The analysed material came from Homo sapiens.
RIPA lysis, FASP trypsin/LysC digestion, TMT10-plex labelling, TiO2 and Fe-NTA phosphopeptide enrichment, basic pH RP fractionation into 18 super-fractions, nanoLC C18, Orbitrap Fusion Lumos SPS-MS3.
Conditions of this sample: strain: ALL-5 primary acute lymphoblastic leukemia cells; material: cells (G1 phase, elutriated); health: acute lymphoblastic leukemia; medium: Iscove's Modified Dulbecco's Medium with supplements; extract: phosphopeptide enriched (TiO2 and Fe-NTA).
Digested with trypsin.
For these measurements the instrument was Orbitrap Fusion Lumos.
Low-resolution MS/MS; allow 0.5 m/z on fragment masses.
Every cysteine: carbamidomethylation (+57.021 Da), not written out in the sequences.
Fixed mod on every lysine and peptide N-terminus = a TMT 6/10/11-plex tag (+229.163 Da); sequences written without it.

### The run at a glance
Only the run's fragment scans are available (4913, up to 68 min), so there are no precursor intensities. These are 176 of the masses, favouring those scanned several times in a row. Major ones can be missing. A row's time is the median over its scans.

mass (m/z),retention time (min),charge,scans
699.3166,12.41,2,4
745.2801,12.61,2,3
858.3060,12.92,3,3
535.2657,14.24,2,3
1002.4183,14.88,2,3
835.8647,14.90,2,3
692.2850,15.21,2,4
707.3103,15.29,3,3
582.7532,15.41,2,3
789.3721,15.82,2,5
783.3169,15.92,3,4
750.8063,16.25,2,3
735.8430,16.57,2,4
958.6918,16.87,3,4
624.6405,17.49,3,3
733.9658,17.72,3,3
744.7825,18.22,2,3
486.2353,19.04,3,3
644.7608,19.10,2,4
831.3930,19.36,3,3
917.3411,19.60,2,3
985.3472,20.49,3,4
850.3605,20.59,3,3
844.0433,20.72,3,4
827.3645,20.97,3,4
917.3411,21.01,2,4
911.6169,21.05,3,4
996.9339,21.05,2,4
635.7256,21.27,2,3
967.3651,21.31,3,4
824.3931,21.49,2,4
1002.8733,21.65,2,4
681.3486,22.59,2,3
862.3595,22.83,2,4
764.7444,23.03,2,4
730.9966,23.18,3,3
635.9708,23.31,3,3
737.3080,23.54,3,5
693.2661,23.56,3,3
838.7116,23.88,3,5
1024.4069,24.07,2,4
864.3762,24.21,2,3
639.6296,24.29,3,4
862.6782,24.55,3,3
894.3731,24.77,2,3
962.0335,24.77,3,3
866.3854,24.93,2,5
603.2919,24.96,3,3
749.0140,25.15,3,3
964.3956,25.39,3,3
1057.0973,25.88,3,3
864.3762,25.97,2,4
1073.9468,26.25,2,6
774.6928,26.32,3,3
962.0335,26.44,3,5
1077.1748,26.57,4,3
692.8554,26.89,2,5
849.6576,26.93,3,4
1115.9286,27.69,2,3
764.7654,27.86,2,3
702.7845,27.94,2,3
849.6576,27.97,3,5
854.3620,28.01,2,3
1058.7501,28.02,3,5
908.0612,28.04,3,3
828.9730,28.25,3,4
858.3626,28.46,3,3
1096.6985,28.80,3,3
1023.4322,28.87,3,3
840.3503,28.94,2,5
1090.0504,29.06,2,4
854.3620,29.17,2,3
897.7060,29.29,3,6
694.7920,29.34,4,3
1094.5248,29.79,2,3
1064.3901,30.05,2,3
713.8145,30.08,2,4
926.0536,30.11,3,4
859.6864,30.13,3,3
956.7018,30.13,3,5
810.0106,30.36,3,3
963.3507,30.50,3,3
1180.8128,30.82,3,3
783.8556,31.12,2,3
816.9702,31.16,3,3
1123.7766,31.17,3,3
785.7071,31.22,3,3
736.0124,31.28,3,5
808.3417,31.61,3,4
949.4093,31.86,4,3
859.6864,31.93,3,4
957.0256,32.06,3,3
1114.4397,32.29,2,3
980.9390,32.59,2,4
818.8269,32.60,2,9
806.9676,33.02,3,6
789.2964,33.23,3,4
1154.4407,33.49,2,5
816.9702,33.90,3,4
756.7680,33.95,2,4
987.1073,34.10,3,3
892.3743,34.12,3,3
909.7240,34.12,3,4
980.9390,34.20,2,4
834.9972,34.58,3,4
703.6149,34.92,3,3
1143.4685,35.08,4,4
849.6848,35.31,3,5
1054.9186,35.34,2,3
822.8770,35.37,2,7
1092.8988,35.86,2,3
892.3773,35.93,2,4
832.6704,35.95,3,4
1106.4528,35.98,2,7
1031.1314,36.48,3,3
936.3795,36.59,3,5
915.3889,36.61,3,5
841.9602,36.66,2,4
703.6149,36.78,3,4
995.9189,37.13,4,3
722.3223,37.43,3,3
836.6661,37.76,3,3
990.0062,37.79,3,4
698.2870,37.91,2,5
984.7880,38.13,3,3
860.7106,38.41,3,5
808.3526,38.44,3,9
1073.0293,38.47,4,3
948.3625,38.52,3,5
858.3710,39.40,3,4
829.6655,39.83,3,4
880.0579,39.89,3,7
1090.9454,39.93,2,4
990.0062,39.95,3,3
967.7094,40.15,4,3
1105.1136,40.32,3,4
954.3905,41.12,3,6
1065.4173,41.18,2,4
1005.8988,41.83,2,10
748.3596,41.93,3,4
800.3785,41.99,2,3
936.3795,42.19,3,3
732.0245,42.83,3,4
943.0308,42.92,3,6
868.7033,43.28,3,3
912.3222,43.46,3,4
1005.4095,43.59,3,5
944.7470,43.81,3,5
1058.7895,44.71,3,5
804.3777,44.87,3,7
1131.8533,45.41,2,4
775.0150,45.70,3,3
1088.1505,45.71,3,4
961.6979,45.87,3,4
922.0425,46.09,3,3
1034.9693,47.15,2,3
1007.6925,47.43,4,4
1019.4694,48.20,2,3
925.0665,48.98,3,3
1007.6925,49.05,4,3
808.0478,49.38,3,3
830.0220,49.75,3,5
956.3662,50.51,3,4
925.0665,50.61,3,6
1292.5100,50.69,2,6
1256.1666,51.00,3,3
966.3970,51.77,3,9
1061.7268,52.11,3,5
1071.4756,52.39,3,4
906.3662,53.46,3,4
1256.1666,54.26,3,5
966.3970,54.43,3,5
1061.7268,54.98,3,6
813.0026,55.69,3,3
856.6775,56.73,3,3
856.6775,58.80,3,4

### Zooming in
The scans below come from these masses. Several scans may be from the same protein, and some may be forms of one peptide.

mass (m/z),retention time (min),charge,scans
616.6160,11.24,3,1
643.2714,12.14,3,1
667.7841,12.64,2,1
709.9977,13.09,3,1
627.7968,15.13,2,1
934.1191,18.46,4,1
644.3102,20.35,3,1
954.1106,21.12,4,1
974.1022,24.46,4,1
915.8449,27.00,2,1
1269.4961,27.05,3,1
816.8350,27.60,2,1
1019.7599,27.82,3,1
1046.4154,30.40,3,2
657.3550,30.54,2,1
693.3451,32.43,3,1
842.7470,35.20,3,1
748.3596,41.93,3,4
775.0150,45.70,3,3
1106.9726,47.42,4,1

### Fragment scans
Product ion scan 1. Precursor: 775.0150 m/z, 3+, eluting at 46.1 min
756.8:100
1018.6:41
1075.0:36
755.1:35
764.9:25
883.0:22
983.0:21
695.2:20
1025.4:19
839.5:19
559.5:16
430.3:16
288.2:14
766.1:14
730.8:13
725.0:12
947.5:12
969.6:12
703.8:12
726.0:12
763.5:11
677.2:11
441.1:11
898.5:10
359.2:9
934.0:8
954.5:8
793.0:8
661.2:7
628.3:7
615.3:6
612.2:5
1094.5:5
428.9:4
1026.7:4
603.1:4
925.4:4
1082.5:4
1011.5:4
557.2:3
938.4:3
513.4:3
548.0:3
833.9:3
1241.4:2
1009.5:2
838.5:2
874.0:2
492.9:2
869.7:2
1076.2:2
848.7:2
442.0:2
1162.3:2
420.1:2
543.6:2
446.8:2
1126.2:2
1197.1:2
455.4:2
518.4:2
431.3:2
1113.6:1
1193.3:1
Candidates, best first:
- SES[Phospho]LIDASEDS[Phospho]QLEAAIR, 0.35
- SES[Phospho]LIDAS[Phospho]EDSQLEAAIR, 0.25
- S[Phospho]ESLIDAS[Phospho]EDSQLEAAIR, 0.20
- S[Phospho]ESLIDASEDS[Phospho]QLEAAIR, 0.20
The fragments leave the site open.
Source protein: UBX domain-containing protein 7 (UBXN7, O94888)
Fragment annotation, taking the likeliest candidate:
  288.2 y2
  359.2 y3
  430.3 y4
  431.3 y4 isotope
  492.9 y9-H3PO4²⁺
  557.2 y10-H3PO4²⁺
  612.2 b9-H2O²⁺
  628.3 b4-H3PO4
  833.9 b13-H3PO4²⁺
  874.0 b13-H2O²⁺
  883.0 b13²⁺
  898.5 b14-H3PO4²⁺
  934.0 b15-H3PO4²⁺
  938.4 b14-H2O²⁺
  947.5 b14²⁺
  954.5 b6
  969.6 b16-H3PO4²⁺
  983.0 b15²⁺
  1009.5 b16-H2O²⁺
  1018.6 b16²⁺
  1025.4 b7
  1075.0 b17²⁺
  1082.5 y9
  1094.5 b8-H2O
  1113.6 y10-H3PO4
  1241.4 b9

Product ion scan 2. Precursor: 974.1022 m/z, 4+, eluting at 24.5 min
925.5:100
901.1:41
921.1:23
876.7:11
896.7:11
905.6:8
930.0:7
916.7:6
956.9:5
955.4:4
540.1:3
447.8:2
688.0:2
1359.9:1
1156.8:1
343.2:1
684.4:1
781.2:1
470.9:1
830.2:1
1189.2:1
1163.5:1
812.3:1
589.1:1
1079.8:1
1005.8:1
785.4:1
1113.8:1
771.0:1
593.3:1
Candidates, best first:
- LIHGEDS[Phospho]DS[Phospho]EGEEEGRGS[Phospho]S[Phospho]GCSEAGGAGHEEGR, 0.30
- LIHGEDS[Phospho]DS[Phospho]EGEEEGRGS[Phospho]SGCS[Phospho]EAGGAGHEEGR, 0.20
- LIHGEDS[Phospho]DS[Phospho]EGEEEGRGSS[Phospho]GCS[Phospho]EAGGAGHEEGR, 0.15
- LIHGEDS[Phospho]DSEGEEEGRGS[Phospho]S[Phospho]GCS[Phospho]EAGGAGHEEGR, 0.10
- anything else, 0.25
The fragments leave the site open.
Source protein: (E3-independent) E2 ubiquitin-conjugating enzyme (UBE2O, Q9C0C9), if the peptide is right
Fragment annotation, taking the likeliest candidate:
  447.8 b6²⁺
  540.1 b8-H3PO4²⁺
  688.0 b10-H3PO4²⁺
  876.7 b6-H2O
  901.1 y25-H2O³⁺ or y25-NH3³⁺

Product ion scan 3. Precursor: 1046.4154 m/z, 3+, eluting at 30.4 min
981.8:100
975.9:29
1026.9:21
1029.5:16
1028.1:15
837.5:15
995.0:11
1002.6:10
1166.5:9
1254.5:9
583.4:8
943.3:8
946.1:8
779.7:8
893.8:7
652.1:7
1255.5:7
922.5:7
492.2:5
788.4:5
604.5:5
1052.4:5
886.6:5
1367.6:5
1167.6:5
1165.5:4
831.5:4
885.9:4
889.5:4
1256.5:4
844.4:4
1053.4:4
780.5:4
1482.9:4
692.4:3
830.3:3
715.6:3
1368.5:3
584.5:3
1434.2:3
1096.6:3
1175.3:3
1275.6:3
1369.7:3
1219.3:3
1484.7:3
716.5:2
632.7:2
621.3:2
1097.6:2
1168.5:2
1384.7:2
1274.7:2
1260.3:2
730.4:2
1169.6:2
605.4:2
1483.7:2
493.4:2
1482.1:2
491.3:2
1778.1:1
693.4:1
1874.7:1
Candidates, best first:
- CTLPEHES[Phospho]PS[Phospho]QDISDACEAESTER, 0.99
Source protein: Leucine-rich repeat flightless-interacting protein 1 (LRRFIP1, Q32MZ4)
Fragment annotation:
  491.3 b2
  492.2 y4
  493.4 y4 isotope
  583.4 b8-H3PO4²⁺
  604.5 b3
  605.4 b3 isotope
  621.3 y5
  692.4 y6
  693.4 y6 isotope
  715.6 b10-H3PO4²⁺
  779.7 b11-H3PO4²⁺
  830.3 b5
  885.9 b12²⁺
  893.8 b13-H3PO4²⁺
  981.8 y8
  1052.4 y9
  1053.4 y9 isotope
  1096.6 b7
  1097.6 b7 isotope
  1165.5 b8-H3PO4
  1254.5 y11
  1255.5 y11 isotope
  1367.6 y12
  1874.7 y16

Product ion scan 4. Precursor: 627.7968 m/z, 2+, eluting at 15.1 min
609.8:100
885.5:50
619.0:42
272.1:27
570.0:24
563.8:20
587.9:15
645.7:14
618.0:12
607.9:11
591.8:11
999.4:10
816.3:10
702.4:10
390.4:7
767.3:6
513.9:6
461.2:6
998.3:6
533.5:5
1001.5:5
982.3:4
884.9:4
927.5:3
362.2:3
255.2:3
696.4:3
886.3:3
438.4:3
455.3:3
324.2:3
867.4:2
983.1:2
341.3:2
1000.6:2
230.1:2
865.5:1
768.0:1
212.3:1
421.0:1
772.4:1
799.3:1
Candidates, best first:
- CALQNS[Phospho]PR, 0.99
Source protein: Terminal uridylyltransferase 4 (TUT4, Q5TAX3)
Fragment annotation:
  255.2 y2-NH3
  272.1 y2
  341.3 y3-H3PO4
  362.2 a1
  390.4 b1
  455.3 y4-H3PO4
  461.2 b2
  619.0 prec-H2O²⁺
  696.4 y6-H3PO4
  702.4 b4
  767.3 y7-H3PO4
  816.3 b5
  885.5 b6-H3PO4
  886.3 b6-H3PO4 isotope
  982.3 b7-H3PO4

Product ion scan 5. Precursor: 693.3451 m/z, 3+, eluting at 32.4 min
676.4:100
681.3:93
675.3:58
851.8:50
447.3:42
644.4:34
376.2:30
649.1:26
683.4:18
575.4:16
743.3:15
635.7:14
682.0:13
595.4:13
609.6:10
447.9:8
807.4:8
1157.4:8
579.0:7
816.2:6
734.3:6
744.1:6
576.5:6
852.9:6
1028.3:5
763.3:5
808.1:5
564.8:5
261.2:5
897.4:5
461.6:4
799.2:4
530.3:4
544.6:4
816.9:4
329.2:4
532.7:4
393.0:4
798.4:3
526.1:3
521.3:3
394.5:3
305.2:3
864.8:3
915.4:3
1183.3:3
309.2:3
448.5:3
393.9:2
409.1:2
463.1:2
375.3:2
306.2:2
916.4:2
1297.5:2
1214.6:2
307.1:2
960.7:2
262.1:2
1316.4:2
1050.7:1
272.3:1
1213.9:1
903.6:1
Candidates, best first:
- SASS[Phospho]SWLEGTSTQAK, 0.40
- SAS[Phospho]SSWLEGTSTQAK, 0.35
- SASSS[Phospho]WLEGTSTQAK, 0.15
- S[Phospho]ASSSWLEGTSTQAK, 0.10
The fragments leave the site open.
Source protein: Protein phosphatase 1 regulatory subunit 12C (PPP1R12C, Q9BZL4)
Fragment annotation, taking the likeliest candidate:
  376.2 y1
  447.3 y2
  530.3 b8-H3PO4²⁺
  575.4 y3
  576.5 y3 isotope
  609.6 b10-H3PO4²⁺
  649.1 b10-H2O²⁺
  675.3 y10²⁺
  676.4 y4
  743.3 b12-H2O²⁺
  763.3 y5
  807.4 b13-H2O²⁺
  851.8 b14²⁺
  915.4 b6
  916.4 b6 isotope
  1157.4 b8
  1214.6 b9
  1297.5 b10-H2O

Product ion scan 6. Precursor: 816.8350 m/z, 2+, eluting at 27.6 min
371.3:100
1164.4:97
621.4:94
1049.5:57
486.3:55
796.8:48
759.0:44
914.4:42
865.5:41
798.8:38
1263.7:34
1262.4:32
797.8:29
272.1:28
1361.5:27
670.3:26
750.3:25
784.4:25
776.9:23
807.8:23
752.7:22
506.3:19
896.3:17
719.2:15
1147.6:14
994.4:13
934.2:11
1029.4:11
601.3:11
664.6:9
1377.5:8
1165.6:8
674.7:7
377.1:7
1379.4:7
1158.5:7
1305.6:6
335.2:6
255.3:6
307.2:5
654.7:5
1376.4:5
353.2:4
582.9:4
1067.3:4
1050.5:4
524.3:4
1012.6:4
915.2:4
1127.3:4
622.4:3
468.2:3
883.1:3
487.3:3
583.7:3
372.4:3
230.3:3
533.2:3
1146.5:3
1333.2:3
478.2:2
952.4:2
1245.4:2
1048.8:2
Candidates, best first:
- FEDEDS[Phospho]DDVPR, 0.99
Source protein: RNA-binding protein 25 (RBM25, P49756)
Fragment annotation:
  255.3 y2-NH3
  272.1 y2
  353.2 y3-H2O
  371.3 y3
  372.4 y3 isotope
  377.1 b1
  468.2 y4-H2O
  478.2 a2
  486.3 y4
  487.3 y4 isotope
  506.3 b2
  601.3 y5
  621.4 b3
  622.4 b3 isotope
  670.3 y6-H3PO4
  750.3 b4
  807.8 prec-H2O²⁺
  865.5 b5
  914.4 y8-H3PO4
  994.4 y8-H2O
  1029.4 y9-H3PO4
  1049.5 b7-H3PO4
  1050.5 b7-H3PO4 isotope
  1127.3 y9
  1147.6 b7
  1158.5 y10-H3PO4
  1164.4 b8-H3PO4
  1165.6 b8-H3PO4 isotope
  1245.4 b8-NH3
  1262.4 b8
  1263.7 b9-H3PO4
  1361.5 b9

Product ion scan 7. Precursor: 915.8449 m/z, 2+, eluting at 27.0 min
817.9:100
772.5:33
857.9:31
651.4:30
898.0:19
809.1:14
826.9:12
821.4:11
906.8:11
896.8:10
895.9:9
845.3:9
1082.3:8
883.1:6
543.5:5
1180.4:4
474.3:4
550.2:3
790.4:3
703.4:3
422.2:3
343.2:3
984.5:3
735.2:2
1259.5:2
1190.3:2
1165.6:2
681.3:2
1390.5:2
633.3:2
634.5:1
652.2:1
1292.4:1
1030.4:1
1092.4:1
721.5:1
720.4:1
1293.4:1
Candidates, best first:
- IMS[Phospho]CS[Phospho]PDTQCSR, 0.99
Source protein: (E3-independent) E2 ubiquitin-conjugating enzyme (UBE2O, Q9C0C9)
Fragment annotation:
  343.2 b1
  422.2 y3
  474.3 b2
  550.2 y4
  633.3 y5-H2O
  651.4 y5
  652.2 y5 isotope
  703.4 b4-H3PO4
  845.3 y7-H2O
  906.8 prec-H2O²⁺
  1082.3 b7-H3PO4
  1092.4 y9-H3PO4
  1180.4 b7
  1259.5 y10-H3PO4
  1390.5 y11-H3PO4

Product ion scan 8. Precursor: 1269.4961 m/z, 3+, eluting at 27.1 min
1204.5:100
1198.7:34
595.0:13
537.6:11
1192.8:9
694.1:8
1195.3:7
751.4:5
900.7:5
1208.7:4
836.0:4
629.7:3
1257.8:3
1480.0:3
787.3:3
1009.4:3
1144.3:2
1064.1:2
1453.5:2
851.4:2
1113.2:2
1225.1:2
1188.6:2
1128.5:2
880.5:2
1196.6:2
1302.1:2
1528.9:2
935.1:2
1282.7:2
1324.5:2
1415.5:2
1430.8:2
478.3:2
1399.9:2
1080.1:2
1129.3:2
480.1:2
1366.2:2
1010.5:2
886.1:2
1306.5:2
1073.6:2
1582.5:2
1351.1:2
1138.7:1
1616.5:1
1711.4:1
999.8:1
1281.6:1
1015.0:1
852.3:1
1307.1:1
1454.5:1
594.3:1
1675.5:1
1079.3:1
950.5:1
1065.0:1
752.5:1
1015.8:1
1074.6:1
Candidates, best first:
- IEKEDDS[Phospho]EGEES[Phospho]EEEEEGEEEGSESESR, 0.99
Source protein: SWI/SNF-related matrix-associated actin-dependent regulator of chromatin subfamily A member 4 (SMARCA4, P51532)
Fragment annotation:
  537.6 b5²⁺
  595.0 b6²⁺
  629.7 b7-H3PO4²⁺
  694.1 y6 or b8-H3PO4²⁺
  751.4 y7
  752.5 y7 isotope
  787.3 b10-H3PO4²⁺
  836.0 b10²⁺
  851.4 b11-H3PO4²⁺
  880.5 y8
  935.1 b12-H3PO4²⁺
  1009.4 y9
  1010.5 y9 isotope
  1064.1 b14-H3PO4²⁺
  1128.5 b15-H3PO4²⁺
  1188.6 b6
  1192.8 b16-H3PO4²⁺
  1195.3 y11
  1324.5 y12
  1453.5 y13
  1454.5 y13 isotope
  1480.0 b21-H3PO4²⁺
  1528.9 b21²⁺

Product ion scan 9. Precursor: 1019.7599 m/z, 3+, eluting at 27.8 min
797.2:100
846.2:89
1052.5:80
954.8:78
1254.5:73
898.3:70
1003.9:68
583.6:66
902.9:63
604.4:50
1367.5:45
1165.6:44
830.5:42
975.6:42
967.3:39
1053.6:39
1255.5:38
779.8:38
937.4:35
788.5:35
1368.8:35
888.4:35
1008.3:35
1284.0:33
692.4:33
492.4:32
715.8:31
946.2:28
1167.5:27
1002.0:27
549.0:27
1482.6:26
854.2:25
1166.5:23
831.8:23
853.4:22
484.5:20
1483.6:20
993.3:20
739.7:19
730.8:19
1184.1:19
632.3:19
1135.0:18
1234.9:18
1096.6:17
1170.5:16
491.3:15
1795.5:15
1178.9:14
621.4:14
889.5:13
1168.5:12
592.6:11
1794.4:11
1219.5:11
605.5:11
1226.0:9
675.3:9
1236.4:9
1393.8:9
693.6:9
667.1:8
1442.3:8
Against scan 3, the neutral mass is about 79.97 Da lighter. Shared peaks include that scan's b5, b7, y4, y5, y6, y9, y11 and y12. Moved by the same mass, divided by the ion's charge: scan 3's b12²⁺ to 846.2.
Candidates, best first:
- CTLPEHES[Phospho]PSQDISDACEAESTER, 0.85
- CTLPEHESPS[Phospho]QDISDACEAESTER, 0.10
The fragments leave the site open.
Source protein: Leucine-rich repeat flightless-interacting protein 1 (LRRFIP1, Q32MZ4)
Fragment annotation, taking the likeliest candidate:
  484.5 b6²⁺
  491.3 b2
  492.4 y4
  549.0 b7²⁺
  583.6 b8-H3PO4²⁺
  604.4 b3
  605.5 b3 isotope
  621.4 y5
  692.4 y6
  693.6 y6 isotope
  739.7 b11-H3PO4²⁺
  788.5 b11²⁺
  830.5 b5
  846.2 b12²⁺
  853.4 b13-H3PO4²⁺
  898.3 y16²⁺
  946.2 b14²⁺
  954.8 b15-H3PO4²⁺
  1003.9 b15²⁺
  1052.5 y9
  1053.6 y9 isotope
  1096.6 b7
  1165.6 b8-H3PO4
  1166.5 b8-H3PO4 isotope
  1167.5 y10
  1168.5 y10 isotope
  1178.9 y20²⁺ or y21-H3PO4²⁺
  1234.9 b20-H3PO4²⁺ or y22-H3PO4²⁺
  1254.5 y11
  1255.5 y11 isotope
  1284.0 y22²⁺ or b20²⁺
  1367.5 y12
  1442.3 b23²⁺
  1482.6 y13
  1483.6 y13 isotope

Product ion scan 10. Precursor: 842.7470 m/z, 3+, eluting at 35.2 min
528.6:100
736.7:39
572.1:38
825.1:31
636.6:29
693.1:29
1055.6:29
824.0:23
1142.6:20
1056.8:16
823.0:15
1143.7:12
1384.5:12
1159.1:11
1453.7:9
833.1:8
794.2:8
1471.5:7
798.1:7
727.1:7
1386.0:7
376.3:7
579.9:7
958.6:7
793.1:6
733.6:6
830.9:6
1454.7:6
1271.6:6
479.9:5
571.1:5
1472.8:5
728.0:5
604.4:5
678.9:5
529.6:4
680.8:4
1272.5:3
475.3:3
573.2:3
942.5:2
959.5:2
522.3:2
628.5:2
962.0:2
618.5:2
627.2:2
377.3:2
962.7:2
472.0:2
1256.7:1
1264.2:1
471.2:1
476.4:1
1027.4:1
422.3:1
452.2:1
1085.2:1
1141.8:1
Candidates, best first:
- TES[Phospho]GEETDLISPPQEEVK, 0.70
- T[Phospho]ESGEETDLISPPQEEVK, 0.25
The fragments leave the site open.
Source protein: Trans-Golgi network integral membrane protein 2 (TGOLN2, O43493)
Fragment annotation, taking the likeliest candidate:
  376.3 y1
  377.3 y1 isotope
  475.3 y2
  479.9 y6²⁺
  528.6 y7²⁺
  572.1 y8²⁺
  604.4 y3
  636.6 b9²⁺
  693.1 b10²⁺
  736.7 b11²⁺
  793.1 y12²⁺
  833.1 b13²⁺
  942.5 b6
  958.6 y6
  959.5 y6 isotope
  1055.6 y7
  1056.8 y7 isotope
  1142.6 y8
  1143.7 y8 isotope
  1271.6 b9
  1272.5 b9 isotope
  1384.5 b10
  1453.7 b11-H2O
  1454.7 b11-H2O isotope
  1471.5 b11

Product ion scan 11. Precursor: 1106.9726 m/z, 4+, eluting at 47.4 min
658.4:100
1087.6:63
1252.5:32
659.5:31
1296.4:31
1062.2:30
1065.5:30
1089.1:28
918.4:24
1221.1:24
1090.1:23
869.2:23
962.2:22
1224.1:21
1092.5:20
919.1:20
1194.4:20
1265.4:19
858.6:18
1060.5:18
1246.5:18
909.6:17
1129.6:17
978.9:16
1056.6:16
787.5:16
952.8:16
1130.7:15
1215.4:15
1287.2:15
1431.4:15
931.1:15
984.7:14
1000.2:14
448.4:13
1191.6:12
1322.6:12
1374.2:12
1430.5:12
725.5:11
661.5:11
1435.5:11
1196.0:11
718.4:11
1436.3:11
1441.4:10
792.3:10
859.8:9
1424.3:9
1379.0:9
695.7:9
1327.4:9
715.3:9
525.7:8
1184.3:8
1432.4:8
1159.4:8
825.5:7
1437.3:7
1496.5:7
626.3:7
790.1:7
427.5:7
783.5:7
Candidates, best first:
- NLS[Phospho]PSQEEAGLEDGVS[Phospho]GEISDTELEQTDSCAEPLSEGR, 0.35
- NLS[Phospho]PSQEEAGLEDGVSGEIS[Phospho]DTELEQTDSCAEPLSEGR, 0.15
- NLS[Phospho]PSQEEAGLEDGVSGEISDTELEQTDS[Phospho]CAEPLSEGR, 0.10
- NLSPS[Phospho]QEEAGLEDGVS[Phospho]GEISDTELEQTDSCAEPLSEGR, 0.05
- anything else, 0.35
The fragments leave the site open.
Source protein: Poly(A)-specific ribonuclease PARN (PARN, O95453), if the peptide is right
Fragment annotation, taking the likeliest candidate:
  448.4 y4
  658.4 y6
  659.5 y6 isotope
  661.5 y12²⁺
  725.5 y13²⁺
  787.5 y7
  790.1 y14²⁺
  858.6 y8
  918.4 b6-H2O or b15²⁺
  1065.5 b7
  1194.4 b8
  1246.5 y23-H3PO4²⁺
  1252.5 b21²⁺
  1265.4 b9
  1296.4 y24-H3PO4²⁺
  1322.6 b10
  1424.3 b24²⁺
  1431.4 y26²⁺
  1435.5 b11
  1436.3 b11 isotope

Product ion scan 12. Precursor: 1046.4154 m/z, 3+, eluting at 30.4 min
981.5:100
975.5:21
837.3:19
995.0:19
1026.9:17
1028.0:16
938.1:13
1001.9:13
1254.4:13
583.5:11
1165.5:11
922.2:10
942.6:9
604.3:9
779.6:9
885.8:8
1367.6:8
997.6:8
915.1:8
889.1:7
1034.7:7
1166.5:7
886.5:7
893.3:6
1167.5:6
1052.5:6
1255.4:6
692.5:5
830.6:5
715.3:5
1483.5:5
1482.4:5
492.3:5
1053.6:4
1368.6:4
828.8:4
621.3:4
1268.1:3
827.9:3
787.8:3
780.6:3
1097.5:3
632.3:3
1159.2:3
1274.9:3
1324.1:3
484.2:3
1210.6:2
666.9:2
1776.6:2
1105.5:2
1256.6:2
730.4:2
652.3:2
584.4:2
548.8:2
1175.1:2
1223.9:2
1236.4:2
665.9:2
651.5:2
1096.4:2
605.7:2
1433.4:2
The same precursor as scan 3 and at about the same time. Shared peaks include scan 3's b5, b12²⁺, y4, y5, y8, y9, y11 and y12.
Candidates, best first:
- CTLPEHES[Phospho]PS[Phospho]QDISDACEAESTER, 0.99
Source protein: Leucine-rich repeat flightless-interacting protein 1 (LRRFIP1, Q32MZ4)
Fragment annotation:
  484.2 b6²⁺
  492.3 y4
  548.8 b7²⁺
  583.5 b8-H3PO4²⁺
  604.3 b3
  621.3 y5
  715.3 b10-H3PO4²⁺
  779.6 b11-H3PO4²⁺
  830.6 b5
  837.3 b12-H3PO4²⁺
  885.8 b12²⁺
  889.1 y16-H3PO4²⁺
  893.3 b13-H3PO4²⁺
  938.1 y16²⁺
  942.6 b13²⁺
  981.5 y8
  1052.5 y9
  1053.6 y9 isotope
  1105.5 y19-H3PO4²⁺
  1159.2 b17²⁺
  1165.5 b8-H3PO4
  1166.5 b8-H3PO4 isotope
  1254.4 y11
  1255.4 y11 isotope
  1367.6 y12

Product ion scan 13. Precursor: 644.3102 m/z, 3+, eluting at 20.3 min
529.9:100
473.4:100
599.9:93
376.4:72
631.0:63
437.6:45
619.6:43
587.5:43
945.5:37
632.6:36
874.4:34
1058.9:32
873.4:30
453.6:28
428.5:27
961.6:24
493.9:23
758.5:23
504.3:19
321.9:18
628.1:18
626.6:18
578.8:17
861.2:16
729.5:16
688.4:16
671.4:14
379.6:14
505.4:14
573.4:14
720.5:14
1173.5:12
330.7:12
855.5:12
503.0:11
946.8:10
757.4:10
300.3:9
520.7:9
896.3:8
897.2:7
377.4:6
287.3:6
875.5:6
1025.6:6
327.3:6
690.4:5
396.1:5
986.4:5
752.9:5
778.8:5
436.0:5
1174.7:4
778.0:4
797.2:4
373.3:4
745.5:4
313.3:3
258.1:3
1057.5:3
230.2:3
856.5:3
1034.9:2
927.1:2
Candidates, best first:
- SDQQGEALDSS[Phospho]QK, 0.99
Source protein: Leucine-rich repeat flightless-interacting protein 1 (LRRFIP1, Q32MZ4)
Fragment annotation:
  287.3 y3-H3PO4²⁺
  330.7 y4-H3PO4²⁺
  376.4 y1
  377.4 y1 isotope
  437.6 b6²⁺
  473.4 b7²⁺
  493.9 y6²⁺
  504.3 y2
  573.4 y3-H3PO4
  587.5 b9²⁺
  631.0 b10²⁺
  671.4 y3
  688.4 b4
  729.5 b12-H3PO4²⁺
  745.5 b5
  758.5 y4
  855.5 y5-H2O
  856.5 y5-H2O isotope
  873.4 y5
  874.4 b6
  875.5 b6 isotope
  945.5 b7
  986.4 y6
  1057.5 y7
  1173.5 b9
  1174.7 b9 isotope

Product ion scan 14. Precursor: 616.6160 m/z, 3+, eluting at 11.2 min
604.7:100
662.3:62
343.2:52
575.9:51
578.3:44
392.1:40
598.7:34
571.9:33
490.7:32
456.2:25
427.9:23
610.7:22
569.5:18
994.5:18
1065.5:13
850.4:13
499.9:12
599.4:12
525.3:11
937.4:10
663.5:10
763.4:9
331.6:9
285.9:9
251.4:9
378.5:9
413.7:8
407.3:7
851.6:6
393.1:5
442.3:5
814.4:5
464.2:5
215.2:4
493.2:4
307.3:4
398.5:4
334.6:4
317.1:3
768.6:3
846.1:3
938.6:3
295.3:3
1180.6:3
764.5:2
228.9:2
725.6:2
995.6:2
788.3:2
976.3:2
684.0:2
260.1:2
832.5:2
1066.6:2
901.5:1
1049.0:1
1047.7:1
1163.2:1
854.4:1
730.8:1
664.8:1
Candidates, best first:
- RDS[Phospho]DAGSSTPTTSTR, 0.99
Source protein: SWI/SNF-related matrix-associated actin-dependent regulator of chromatin subfamily A member 4 (SMARCA4, P51532)
Fragment annotation:
  251.4 b2²⁺
  285.9 b3-H3PO4²⁺
  331.6 y6²⁺
  334.6 b3²⁺
  343.2 b4-H3PO4²⁺
  378.5 b5-H3PO4²⁺
  392.1 b4²⁺
  407.3 b6-H3PO4²⁺
  427.9 b5²⁺
  456.2 b6²⁺
  464.2 y4
  490.7 b7-H2O²⁺
  499.9 b7²⁺
  610.7 prec-H2O³⁺
  662.3 y6
  663.5 y6 isotope
  763.4 y7
  764.5 y7 isotope
  788.3 b14-H3PO4²⁺
  850.4 y8
  851.6 y8 isotope
  854.4 b5
  937.4 y9
  994.5 y10
  995.6 y10 isotope
  1065.5 y11
  1066.6 y11 isotope
  1180.6 y12

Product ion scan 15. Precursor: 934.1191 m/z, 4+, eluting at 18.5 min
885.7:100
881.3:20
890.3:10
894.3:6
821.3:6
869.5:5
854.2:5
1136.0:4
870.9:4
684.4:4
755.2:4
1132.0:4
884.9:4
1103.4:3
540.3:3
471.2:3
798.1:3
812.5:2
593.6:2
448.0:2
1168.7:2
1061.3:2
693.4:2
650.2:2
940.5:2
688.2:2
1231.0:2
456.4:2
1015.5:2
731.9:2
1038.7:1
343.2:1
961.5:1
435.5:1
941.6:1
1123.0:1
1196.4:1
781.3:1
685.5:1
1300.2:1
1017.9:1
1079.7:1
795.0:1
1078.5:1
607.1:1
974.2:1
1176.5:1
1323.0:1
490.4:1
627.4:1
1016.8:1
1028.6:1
Candidates, best first:
- LIHGEDS[Phospho]DS[Phospho]EGEEEGRGSSGCSEAGGAGHEEGR, 0.40
- LIHGEDS[Phospho]DSEGEEEGRGSS[Phospho]GCSEAGGAGHEEGR, 0.15
- LIHGEDS[Phospho]DSEGEEEGRGS[Phospho]SGCSEAGGAGHEEGR, 0.10
- LIHGEDS[Phospho]DSEGEEEGRGSSGCS[Phospho]EAGGAGHEEGR, 0.10
- anything else, 0.25
The fragments leave the site open.
Source protein: (E3-independent) E2 ubiquitin-conjugating enzyme (UBE2O, Q9C0C9), if the peptide is right
Fragment annotation, taking the likeliest candidate:
  448.0 b6²⁺
  593.6 b3
  684.4 y6
  685.5 y6 isotope
  798.1 y24³⁺
  812.5 y8
  869.5 y9
  881.3 y18²⁺
  885.7 y26-H2O³⁺ or b13-H2O²⁺
  1103.4 y22²⁺
  1132.0 b19-H3PO4²⁺

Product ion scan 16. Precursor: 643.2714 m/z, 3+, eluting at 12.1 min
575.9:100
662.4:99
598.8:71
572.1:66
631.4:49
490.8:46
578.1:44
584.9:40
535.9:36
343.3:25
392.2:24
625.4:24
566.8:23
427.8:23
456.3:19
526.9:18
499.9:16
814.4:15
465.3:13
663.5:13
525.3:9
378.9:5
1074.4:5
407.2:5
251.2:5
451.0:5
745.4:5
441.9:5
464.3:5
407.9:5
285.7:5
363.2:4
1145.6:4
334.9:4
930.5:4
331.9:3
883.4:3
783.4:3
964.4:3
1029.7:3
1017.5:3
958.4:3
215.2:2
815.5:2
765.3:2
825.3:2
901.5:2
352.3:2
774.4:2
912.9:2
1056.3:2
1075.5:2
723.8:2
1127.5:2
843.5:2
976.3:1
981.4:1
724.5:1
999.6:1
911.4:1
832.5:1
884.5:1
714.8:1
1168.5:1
Relative to scan 14, this peptide measures about 79.97 Da heavier. Recurring here: scan 14's b3²⁺, b4²⁺, b5²⁺, b6²⁺, b7²⁺, y4, y6 and y6²⁺. Shifted by that mass: scan 14's y7 to 843.5, y8 to 930.5, y9 to 1017.5, y10 to 1074.4, y11 to 1145.6.
Candidates, best first:
- RDS[Phospho]DAGSST[Phospho]PTTSTR, 0.95
Source protein: SWI/SNF-related matrix-associated actin-dependent regulator of chromatin subfamily A member 4 (SMARCA4, P51532)
Fragment annotation:
  251.2 b2²⁺
  285.7 b3-H3PO4²⁺
  331.9 y6²⁺
  334.9 b3²⁺
  343.3 b4-H3PO4²⁺
  363.2 y3
  378.9 b5-H3PO4²⁺
  392.2 b4²⁺
  407.2 b6-H3PO4²⁺
  427.8 b5²⁺
  451.0 b7-H3PO4²⁺
  456.3 b6²⁺
  464.3 y4
  490.8 b7-H2O²⁺
  499.9 b7²⁺
  584.9 b9-H3PO4²⁺
  662.4 y6
  663.5 y6 isotope
  745.4 y7-H3PO4
  765.3 b4-H2O
  825.3 y7-H2O
  832.5 y8-H3PO4
  843.5 y7
  883.4 a6
  930.5 y8
  1017.5 y9
  1074.4 y10
  1075.5 y10 isotope
  1145.6 y11
  1168.5 b9-H3PO4

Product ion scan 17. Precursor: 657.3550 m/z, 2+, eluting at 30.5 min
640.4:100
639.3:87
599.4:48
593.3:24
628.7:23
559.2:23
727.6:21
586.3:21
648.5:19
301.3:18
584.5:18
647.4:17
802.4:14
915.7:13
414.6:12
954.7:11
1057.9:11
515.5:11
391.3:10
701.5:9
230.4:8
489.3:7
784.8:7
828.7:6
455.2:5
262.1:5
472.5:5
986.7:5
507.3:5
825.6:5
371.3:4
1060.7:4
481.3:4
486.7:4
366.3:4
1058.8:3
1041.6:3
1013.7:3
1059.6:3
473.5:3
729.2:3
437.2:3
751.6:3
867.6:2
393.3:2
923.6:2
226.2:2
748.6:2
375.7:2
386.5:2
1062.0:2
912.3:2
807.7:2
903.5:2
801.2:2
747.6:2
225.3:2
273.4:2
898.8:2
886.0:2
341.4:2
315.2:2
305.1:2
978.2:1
Candidates, best first:
- AITLVTGS[Phospho]SR, 0.80
- AITLVTGSS[Phospho]R, 0.15
The fragments leave the site open.
Source protein: Ras guanyl-releasing protein 3 (RASGRP3, Q8IV61)
Fragment annotation, taking the likeliest candidate:
  301.3 b1
  386.5 a2
  391.3 y7-H2O²⁺
  414.6 b2
  489.3 y5-H3PO4
  515.5 b3
  628.7 b4
  648.5 prec-H2O²⁺
  701.5 y7-H3PO4
  727.6 b5
  802.4 y8-H3PO4
  828.7 b6
  867.6 b7-H2O
  915.7 y9-H3PO4
  954.7 b8-H3PO4
  1013.7 y9
  1041.6 b9-H3PO4

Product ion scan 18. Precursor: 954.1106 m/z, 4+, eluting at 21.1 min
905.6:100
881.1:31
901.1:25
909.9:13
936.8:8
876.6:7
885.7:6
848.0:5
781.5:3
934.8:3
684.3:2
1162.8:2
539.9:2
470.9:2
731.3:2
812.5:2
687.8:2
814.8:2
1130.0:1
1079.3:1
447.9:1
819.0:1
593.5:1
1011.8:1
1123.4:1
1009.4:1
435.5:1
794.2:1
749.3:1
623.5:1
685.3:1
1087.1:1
Candidates, best first:
- LIHGEDS[Phospho]DS[Phospho]EGEEEGRGSSGCS[Phospho]EAGGAGHEEGR, 0.15
- LIHGEDS[Phospho]DS[Phospho]EGEEEGRGSS[Phospho]GCSEAGGAGHEEGR, 0.10
- LIHGEDS[Phospho]DS[Phospho]EGEEEGRGS[Phospho]SGCSEAGGAGHEEGR, 0.10
- LIHGEDS[Phospho]DSEGEEEGRGS[Phospho]S[Phospho]GCSEAGGAGHEEGR, 0.10
- anything else, 0.55
The fragments leave the site open.
Source protein: (E3-independent) E2 ubiquitin-conjugating enzyme (UBE2O, Q9C0C9), if the peptide is right
Fragment annotation, taking the likeliest candidate:
  684.3 y6
  685.3 y6 isotope
  876.6 b6-H2O
  909.9 b14-H3PO4²⁺ or b22-H2O³⁺

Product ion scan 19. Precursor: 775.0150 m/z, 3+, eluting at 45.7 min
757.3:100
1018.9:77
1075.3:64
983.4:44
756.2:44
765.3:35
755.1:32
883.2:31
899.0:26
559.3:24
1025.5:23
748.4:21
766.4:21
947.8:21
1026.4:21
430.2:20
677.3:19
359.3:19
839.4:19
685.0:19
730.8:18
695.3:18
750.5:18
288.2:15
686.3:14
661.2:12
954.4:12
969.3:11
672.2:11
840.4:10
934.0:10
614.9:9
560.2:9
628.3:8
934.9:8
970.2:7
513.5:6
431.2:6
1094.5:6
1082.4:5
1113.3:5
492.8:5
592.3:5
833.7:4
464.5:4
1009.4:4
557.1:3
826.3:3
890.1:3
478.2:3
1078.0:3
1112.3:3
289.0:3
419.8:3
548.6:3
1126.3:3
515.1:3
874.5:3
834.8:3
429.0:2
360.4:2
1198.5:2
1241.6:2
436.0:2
Candidates, best first:
- SES[Phospho]LIDASEDS[Phospho]QLEAAIR, 0.60
- S[Phospho]ESLIDASEDS[Phospho]QLEAAIR, 0.35
The fragments leave the site open.
Source protein: UBX domain-containing protein 7 (UBXN7, O94888)
Fragment annotation, taking the likeliest candidate:
  288.2 y2
  359.3 y3
  360.4 y3 isotope
  430.2 y4
  431.2 y4 isotope
  492.8 y9-H3PO4²⁺
  559.3 y5
  560.2 y5 isotope
  628.3 b4-H3PO4
  750.5 y14-H3PO4²⁺
  826.3 b12²⁺
  839.4 b5
  840.4 b5 isotope
  883.2 b13²⁺
  934.0 b15-H3PO4²⁺
  947.8 b14²⁺
  954.4 b6
  969.3 b16-H3PO4²⁺
  983.4 b15²⁺
  1009.4 b16-H2O²⁺
  1018.9 b16²⁺
  1025.5 b7
  1075.3 b17²⁺
  1082.4 y9
  1094.5 b8-H2O
  1241.6 b9

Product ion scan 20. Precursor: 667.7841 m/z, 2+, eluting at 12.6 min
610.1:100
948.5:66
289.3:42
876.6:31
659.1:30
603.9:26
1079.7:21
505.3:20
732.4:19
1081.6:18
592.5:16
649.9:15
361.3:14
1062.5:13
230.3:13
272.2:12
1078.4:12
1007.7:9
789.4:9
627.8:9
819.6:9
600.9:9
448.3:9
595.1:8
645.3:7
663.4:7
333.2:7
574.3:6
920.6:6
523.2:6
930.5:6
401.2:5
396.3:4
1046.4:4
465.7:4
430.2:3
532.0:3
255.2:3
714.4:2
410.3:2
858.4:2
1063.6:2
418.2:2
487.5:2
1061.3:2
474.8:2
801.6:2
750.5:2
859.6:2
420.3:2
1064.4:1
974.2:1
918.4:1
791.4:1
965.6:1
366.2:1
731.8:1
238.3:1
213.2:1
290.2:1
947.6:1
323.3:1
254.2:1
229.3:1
Candidates, best first:
- MSGSASS[Phospho]ENR, 0.55
- MSGS[Phospho]ASSENR, 0.25
- MSGSAS[Phospho]SENR, 0.10
The fragments leave the site open.
Source protein: Trans-Golgi network integral membrane protein 2 (TGOLN2, O43493)
Fragment annotation, taking the likeliest candidate:
  272.2 y2-NH3
  289.3 y2
  333.2 a1
  361.3 b1
  401.2 y3-NH3
  418.2 y3
  430.2 b2-H2O
  448.3 b2
  505.3 b3
  592.5 b4
  659.1 prec-H2O²⁺
  663.4 b5
  732.4 y7-H3PO4 or b6-H2O
  750.5 b6
  789.4 y8-H3PO4
  876.6 y9-H3PO4
  948.5 b8-H3PO4
  1046.4 b8
  1062.5 b9-H3PO4
  1063.6 b9-H3PO4 isotope

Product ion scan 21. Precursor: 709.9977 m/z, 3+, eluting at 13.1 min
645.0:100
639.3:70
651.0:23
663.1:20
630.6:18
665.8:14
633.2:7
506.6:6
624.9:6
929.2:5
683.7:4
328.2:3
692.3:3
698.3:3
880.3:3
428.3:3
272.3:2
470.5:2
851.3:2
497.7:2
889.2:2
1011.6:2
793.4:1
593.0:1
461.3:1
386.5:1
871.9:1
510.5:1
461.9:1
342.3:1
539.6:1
Candidates, best first:
- RPAEATSS[Phospho]PTS[Phospho]PERPR, 0.70
- RPAEATS[Phospho]SPTS[Phospho]PERPR, 0.10
- RPAEAT[Phospho]SSPTS[Phospho]PERPR, 0.05
- RPAEATSS[Phospho]PT[Phospho]SPERPR, 0.05
The fragments leave the site open.
Source protein: Multiple myeloma tumor-associated protein 2 (MMTAG2, Q9BU76)
Fragment annotation, taking the likeliest candidate:
  272.3 y2
  328.2 y5²⁺
  506.6 b8-H3PO4²⁺
  639.3 y11-H3PO4²⁺
  683.7 b4
  880.3 b14-H3PO4²⁺
  1011.6 b8-H3PO4

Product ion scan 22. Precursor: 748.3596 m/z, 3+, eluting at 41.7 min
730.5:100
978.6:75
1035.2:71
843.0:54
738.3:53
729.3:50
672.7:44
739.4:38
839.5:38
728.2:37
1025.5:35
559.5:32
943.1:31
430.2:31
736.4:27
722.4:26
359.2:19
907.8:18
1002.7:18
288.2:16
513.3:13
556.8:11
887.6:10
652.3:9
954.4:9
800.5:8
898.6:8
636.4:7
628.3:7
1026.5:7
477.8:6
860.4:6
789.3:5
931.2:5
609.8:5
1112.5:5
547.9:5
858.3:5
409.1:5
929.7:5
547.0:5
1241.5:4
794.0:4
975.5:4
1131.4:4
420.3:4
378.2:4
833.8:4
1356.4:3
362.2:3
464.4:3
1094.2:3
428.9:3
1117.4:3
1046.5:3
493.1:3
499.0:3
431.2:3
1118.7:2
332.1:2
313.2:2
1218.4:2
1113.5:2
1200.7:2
Candidates, best first:
- SES[Phospho]LIDASEDSQLEAAIR, 0.55
- S[Phospho]ESLIDASEDSQLEAAIR, 0.40
The fragments leave the site open.
Source protein: UBX domain-containing protein 7 (UBXN7, O94888)
Fragment annotation, taking the likeliest candidate:
  288.2 y2
  359.2 y3
  430.2 y4
  431.2 y4 isotope
  513.3 b7²⁺
  556.8 b8²⁺
  559.5 y5
  609.8 y11²⁺
  628.3 b4-H3PO4
  636.4 y12-H2O²⁺
  672.7 y6
  722.4 b11²⁺
  794.0 b13-H3PO4²⁺
  800.5 y7
  839.5 b5
  843.0 b13²⁺
  887.6 y8
  898.6 b14-H2O²⁺
  907.8 b14²⁺
  929.7 b16-H3PO4²⁺
  943.1 b15²⁺
  954.4 b6
  978.6 b16²⁺
  1002.7 y9
  1025.5 b7
  1026.5 b7 isotope
  1035.2 b17²⁺
  1112.5 b8
  1113.5 b8 isotope
  1131.4 y10
  1241.5 b9

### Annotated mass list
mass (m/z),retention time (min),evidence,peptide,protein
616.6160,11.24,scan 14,RDS[Phospho]DAGSSTPTTSTR,SMARCA4
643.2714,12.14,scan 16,RDS[Phospho]DAGSST[Phospho]PTTSTR,SMARCA4
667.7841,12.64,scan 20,MSGSASS[Phospho]ENR (site uncertain),TGOLN2
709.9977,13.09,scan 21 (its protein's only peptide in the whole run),RPAEATSS[Phospho]PTS[Phospho]PERPR (site uncertain),MMTAG2 (rests on one peptide)
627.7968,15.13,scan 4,CALQNS[Phospho]PR,TUT4
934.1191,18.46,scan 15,LIHGEDS[Phospho]DS[Phospho]EGEEEGRGSSGCSEAGGAGHEEGR (only a guess),"UBE2O, if the peptide is right"
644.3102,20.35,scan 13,SDQQGEALDSS[Phospho]QK,LRRFIP1
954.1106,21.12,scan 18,LIHGEDS[Phospho]DS[Phospho]EGEEEGRGSSGCS[Phospho]EAGGAGHEEGR (only a guess),"UBE2O, if the peptide is right"
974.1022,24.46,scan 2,LIHGEDS[Phospho]DS[Phospho]EGEEEGRGS[Phospho]S[Phospho]GCSEAGGAGHEEGR (only a guess),"UBE2O, if the peptide is right"
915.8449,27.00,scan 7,IMS[Phospho]CS[Phospho]PDTQCSR,UBE2O
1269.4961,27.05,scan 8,IEKEDDS[Phospho]EGEES[Phospho]EEEEEGEEEGSESESR,SMARCA4
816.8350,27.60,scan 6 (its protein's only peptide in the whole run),FEDEDS[Phospho]DDVPR,RBM25 (rests on one peptide)
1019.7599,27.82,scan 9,CTLPEHES[Phospho]PSQDISDACEAESTER (site uncertain),LRRFIP1
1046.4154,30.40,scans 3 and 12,CTLPEHES[Phospho]PS[Phospho]QDISDACEAESTER,LRRFIP1
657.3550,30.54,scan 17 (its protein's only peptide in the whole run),AITLVTGS[Phospho]SR (site uncertain),RASGRP3 (rests on one peptide)
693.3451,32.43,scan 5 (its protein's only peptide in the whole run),SASS[Phospho]SWLEGTSTQAK (site uncertain),PPP1R12C (rests on one peptide)
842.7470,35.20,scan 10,TES[Phospho]GEETDLISPPQEEVK (site uncertain),TGOLN2
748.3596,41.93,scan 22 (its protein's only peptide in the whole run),SES[Phospho]LIDASEDSQLEAAIR (site uncertain),UBXN7 (rests on one peptide)
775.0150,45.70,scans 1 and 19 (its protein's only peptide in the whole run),SES[Phospho]LIDASEDS[Phospho]QLEAAIR (site uncertain),UBXN7 (rests on one peptide)
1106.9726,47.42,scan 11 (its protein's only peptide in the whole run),NLS[Phospho]PSQEEAGLEDGVS[Phospho]GEISDTELEQTDSCAEPLSEGR (only a guess),"PARN, if the peptide is right (rests on one peptide)"

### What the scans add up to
- Scans 3, 9, 12 and 13: 2 peptides of Leucine-rich repeat flightless-interacting protein 1 (LRRFIP1, Q32MZ4). These scans cover residues 555-567 and 726-749 of its 808 residues.
- Scans 8, 14 and 16: 2 peptides of SWI/SNF-related matrix-associated actin-dependent regulator of chromatin subfamily A member 4 (SMARCA4, P51532). These scans cover residues 1415-1429 and 1564-1591 of its 1647 residues.
- Scans 10 and 20: 2 peptides of Trans-Golgi network integral membrane protein 2 (TGOLN2, O43493). These scans cover residues 296-313 and 346-355 of its 437 residues.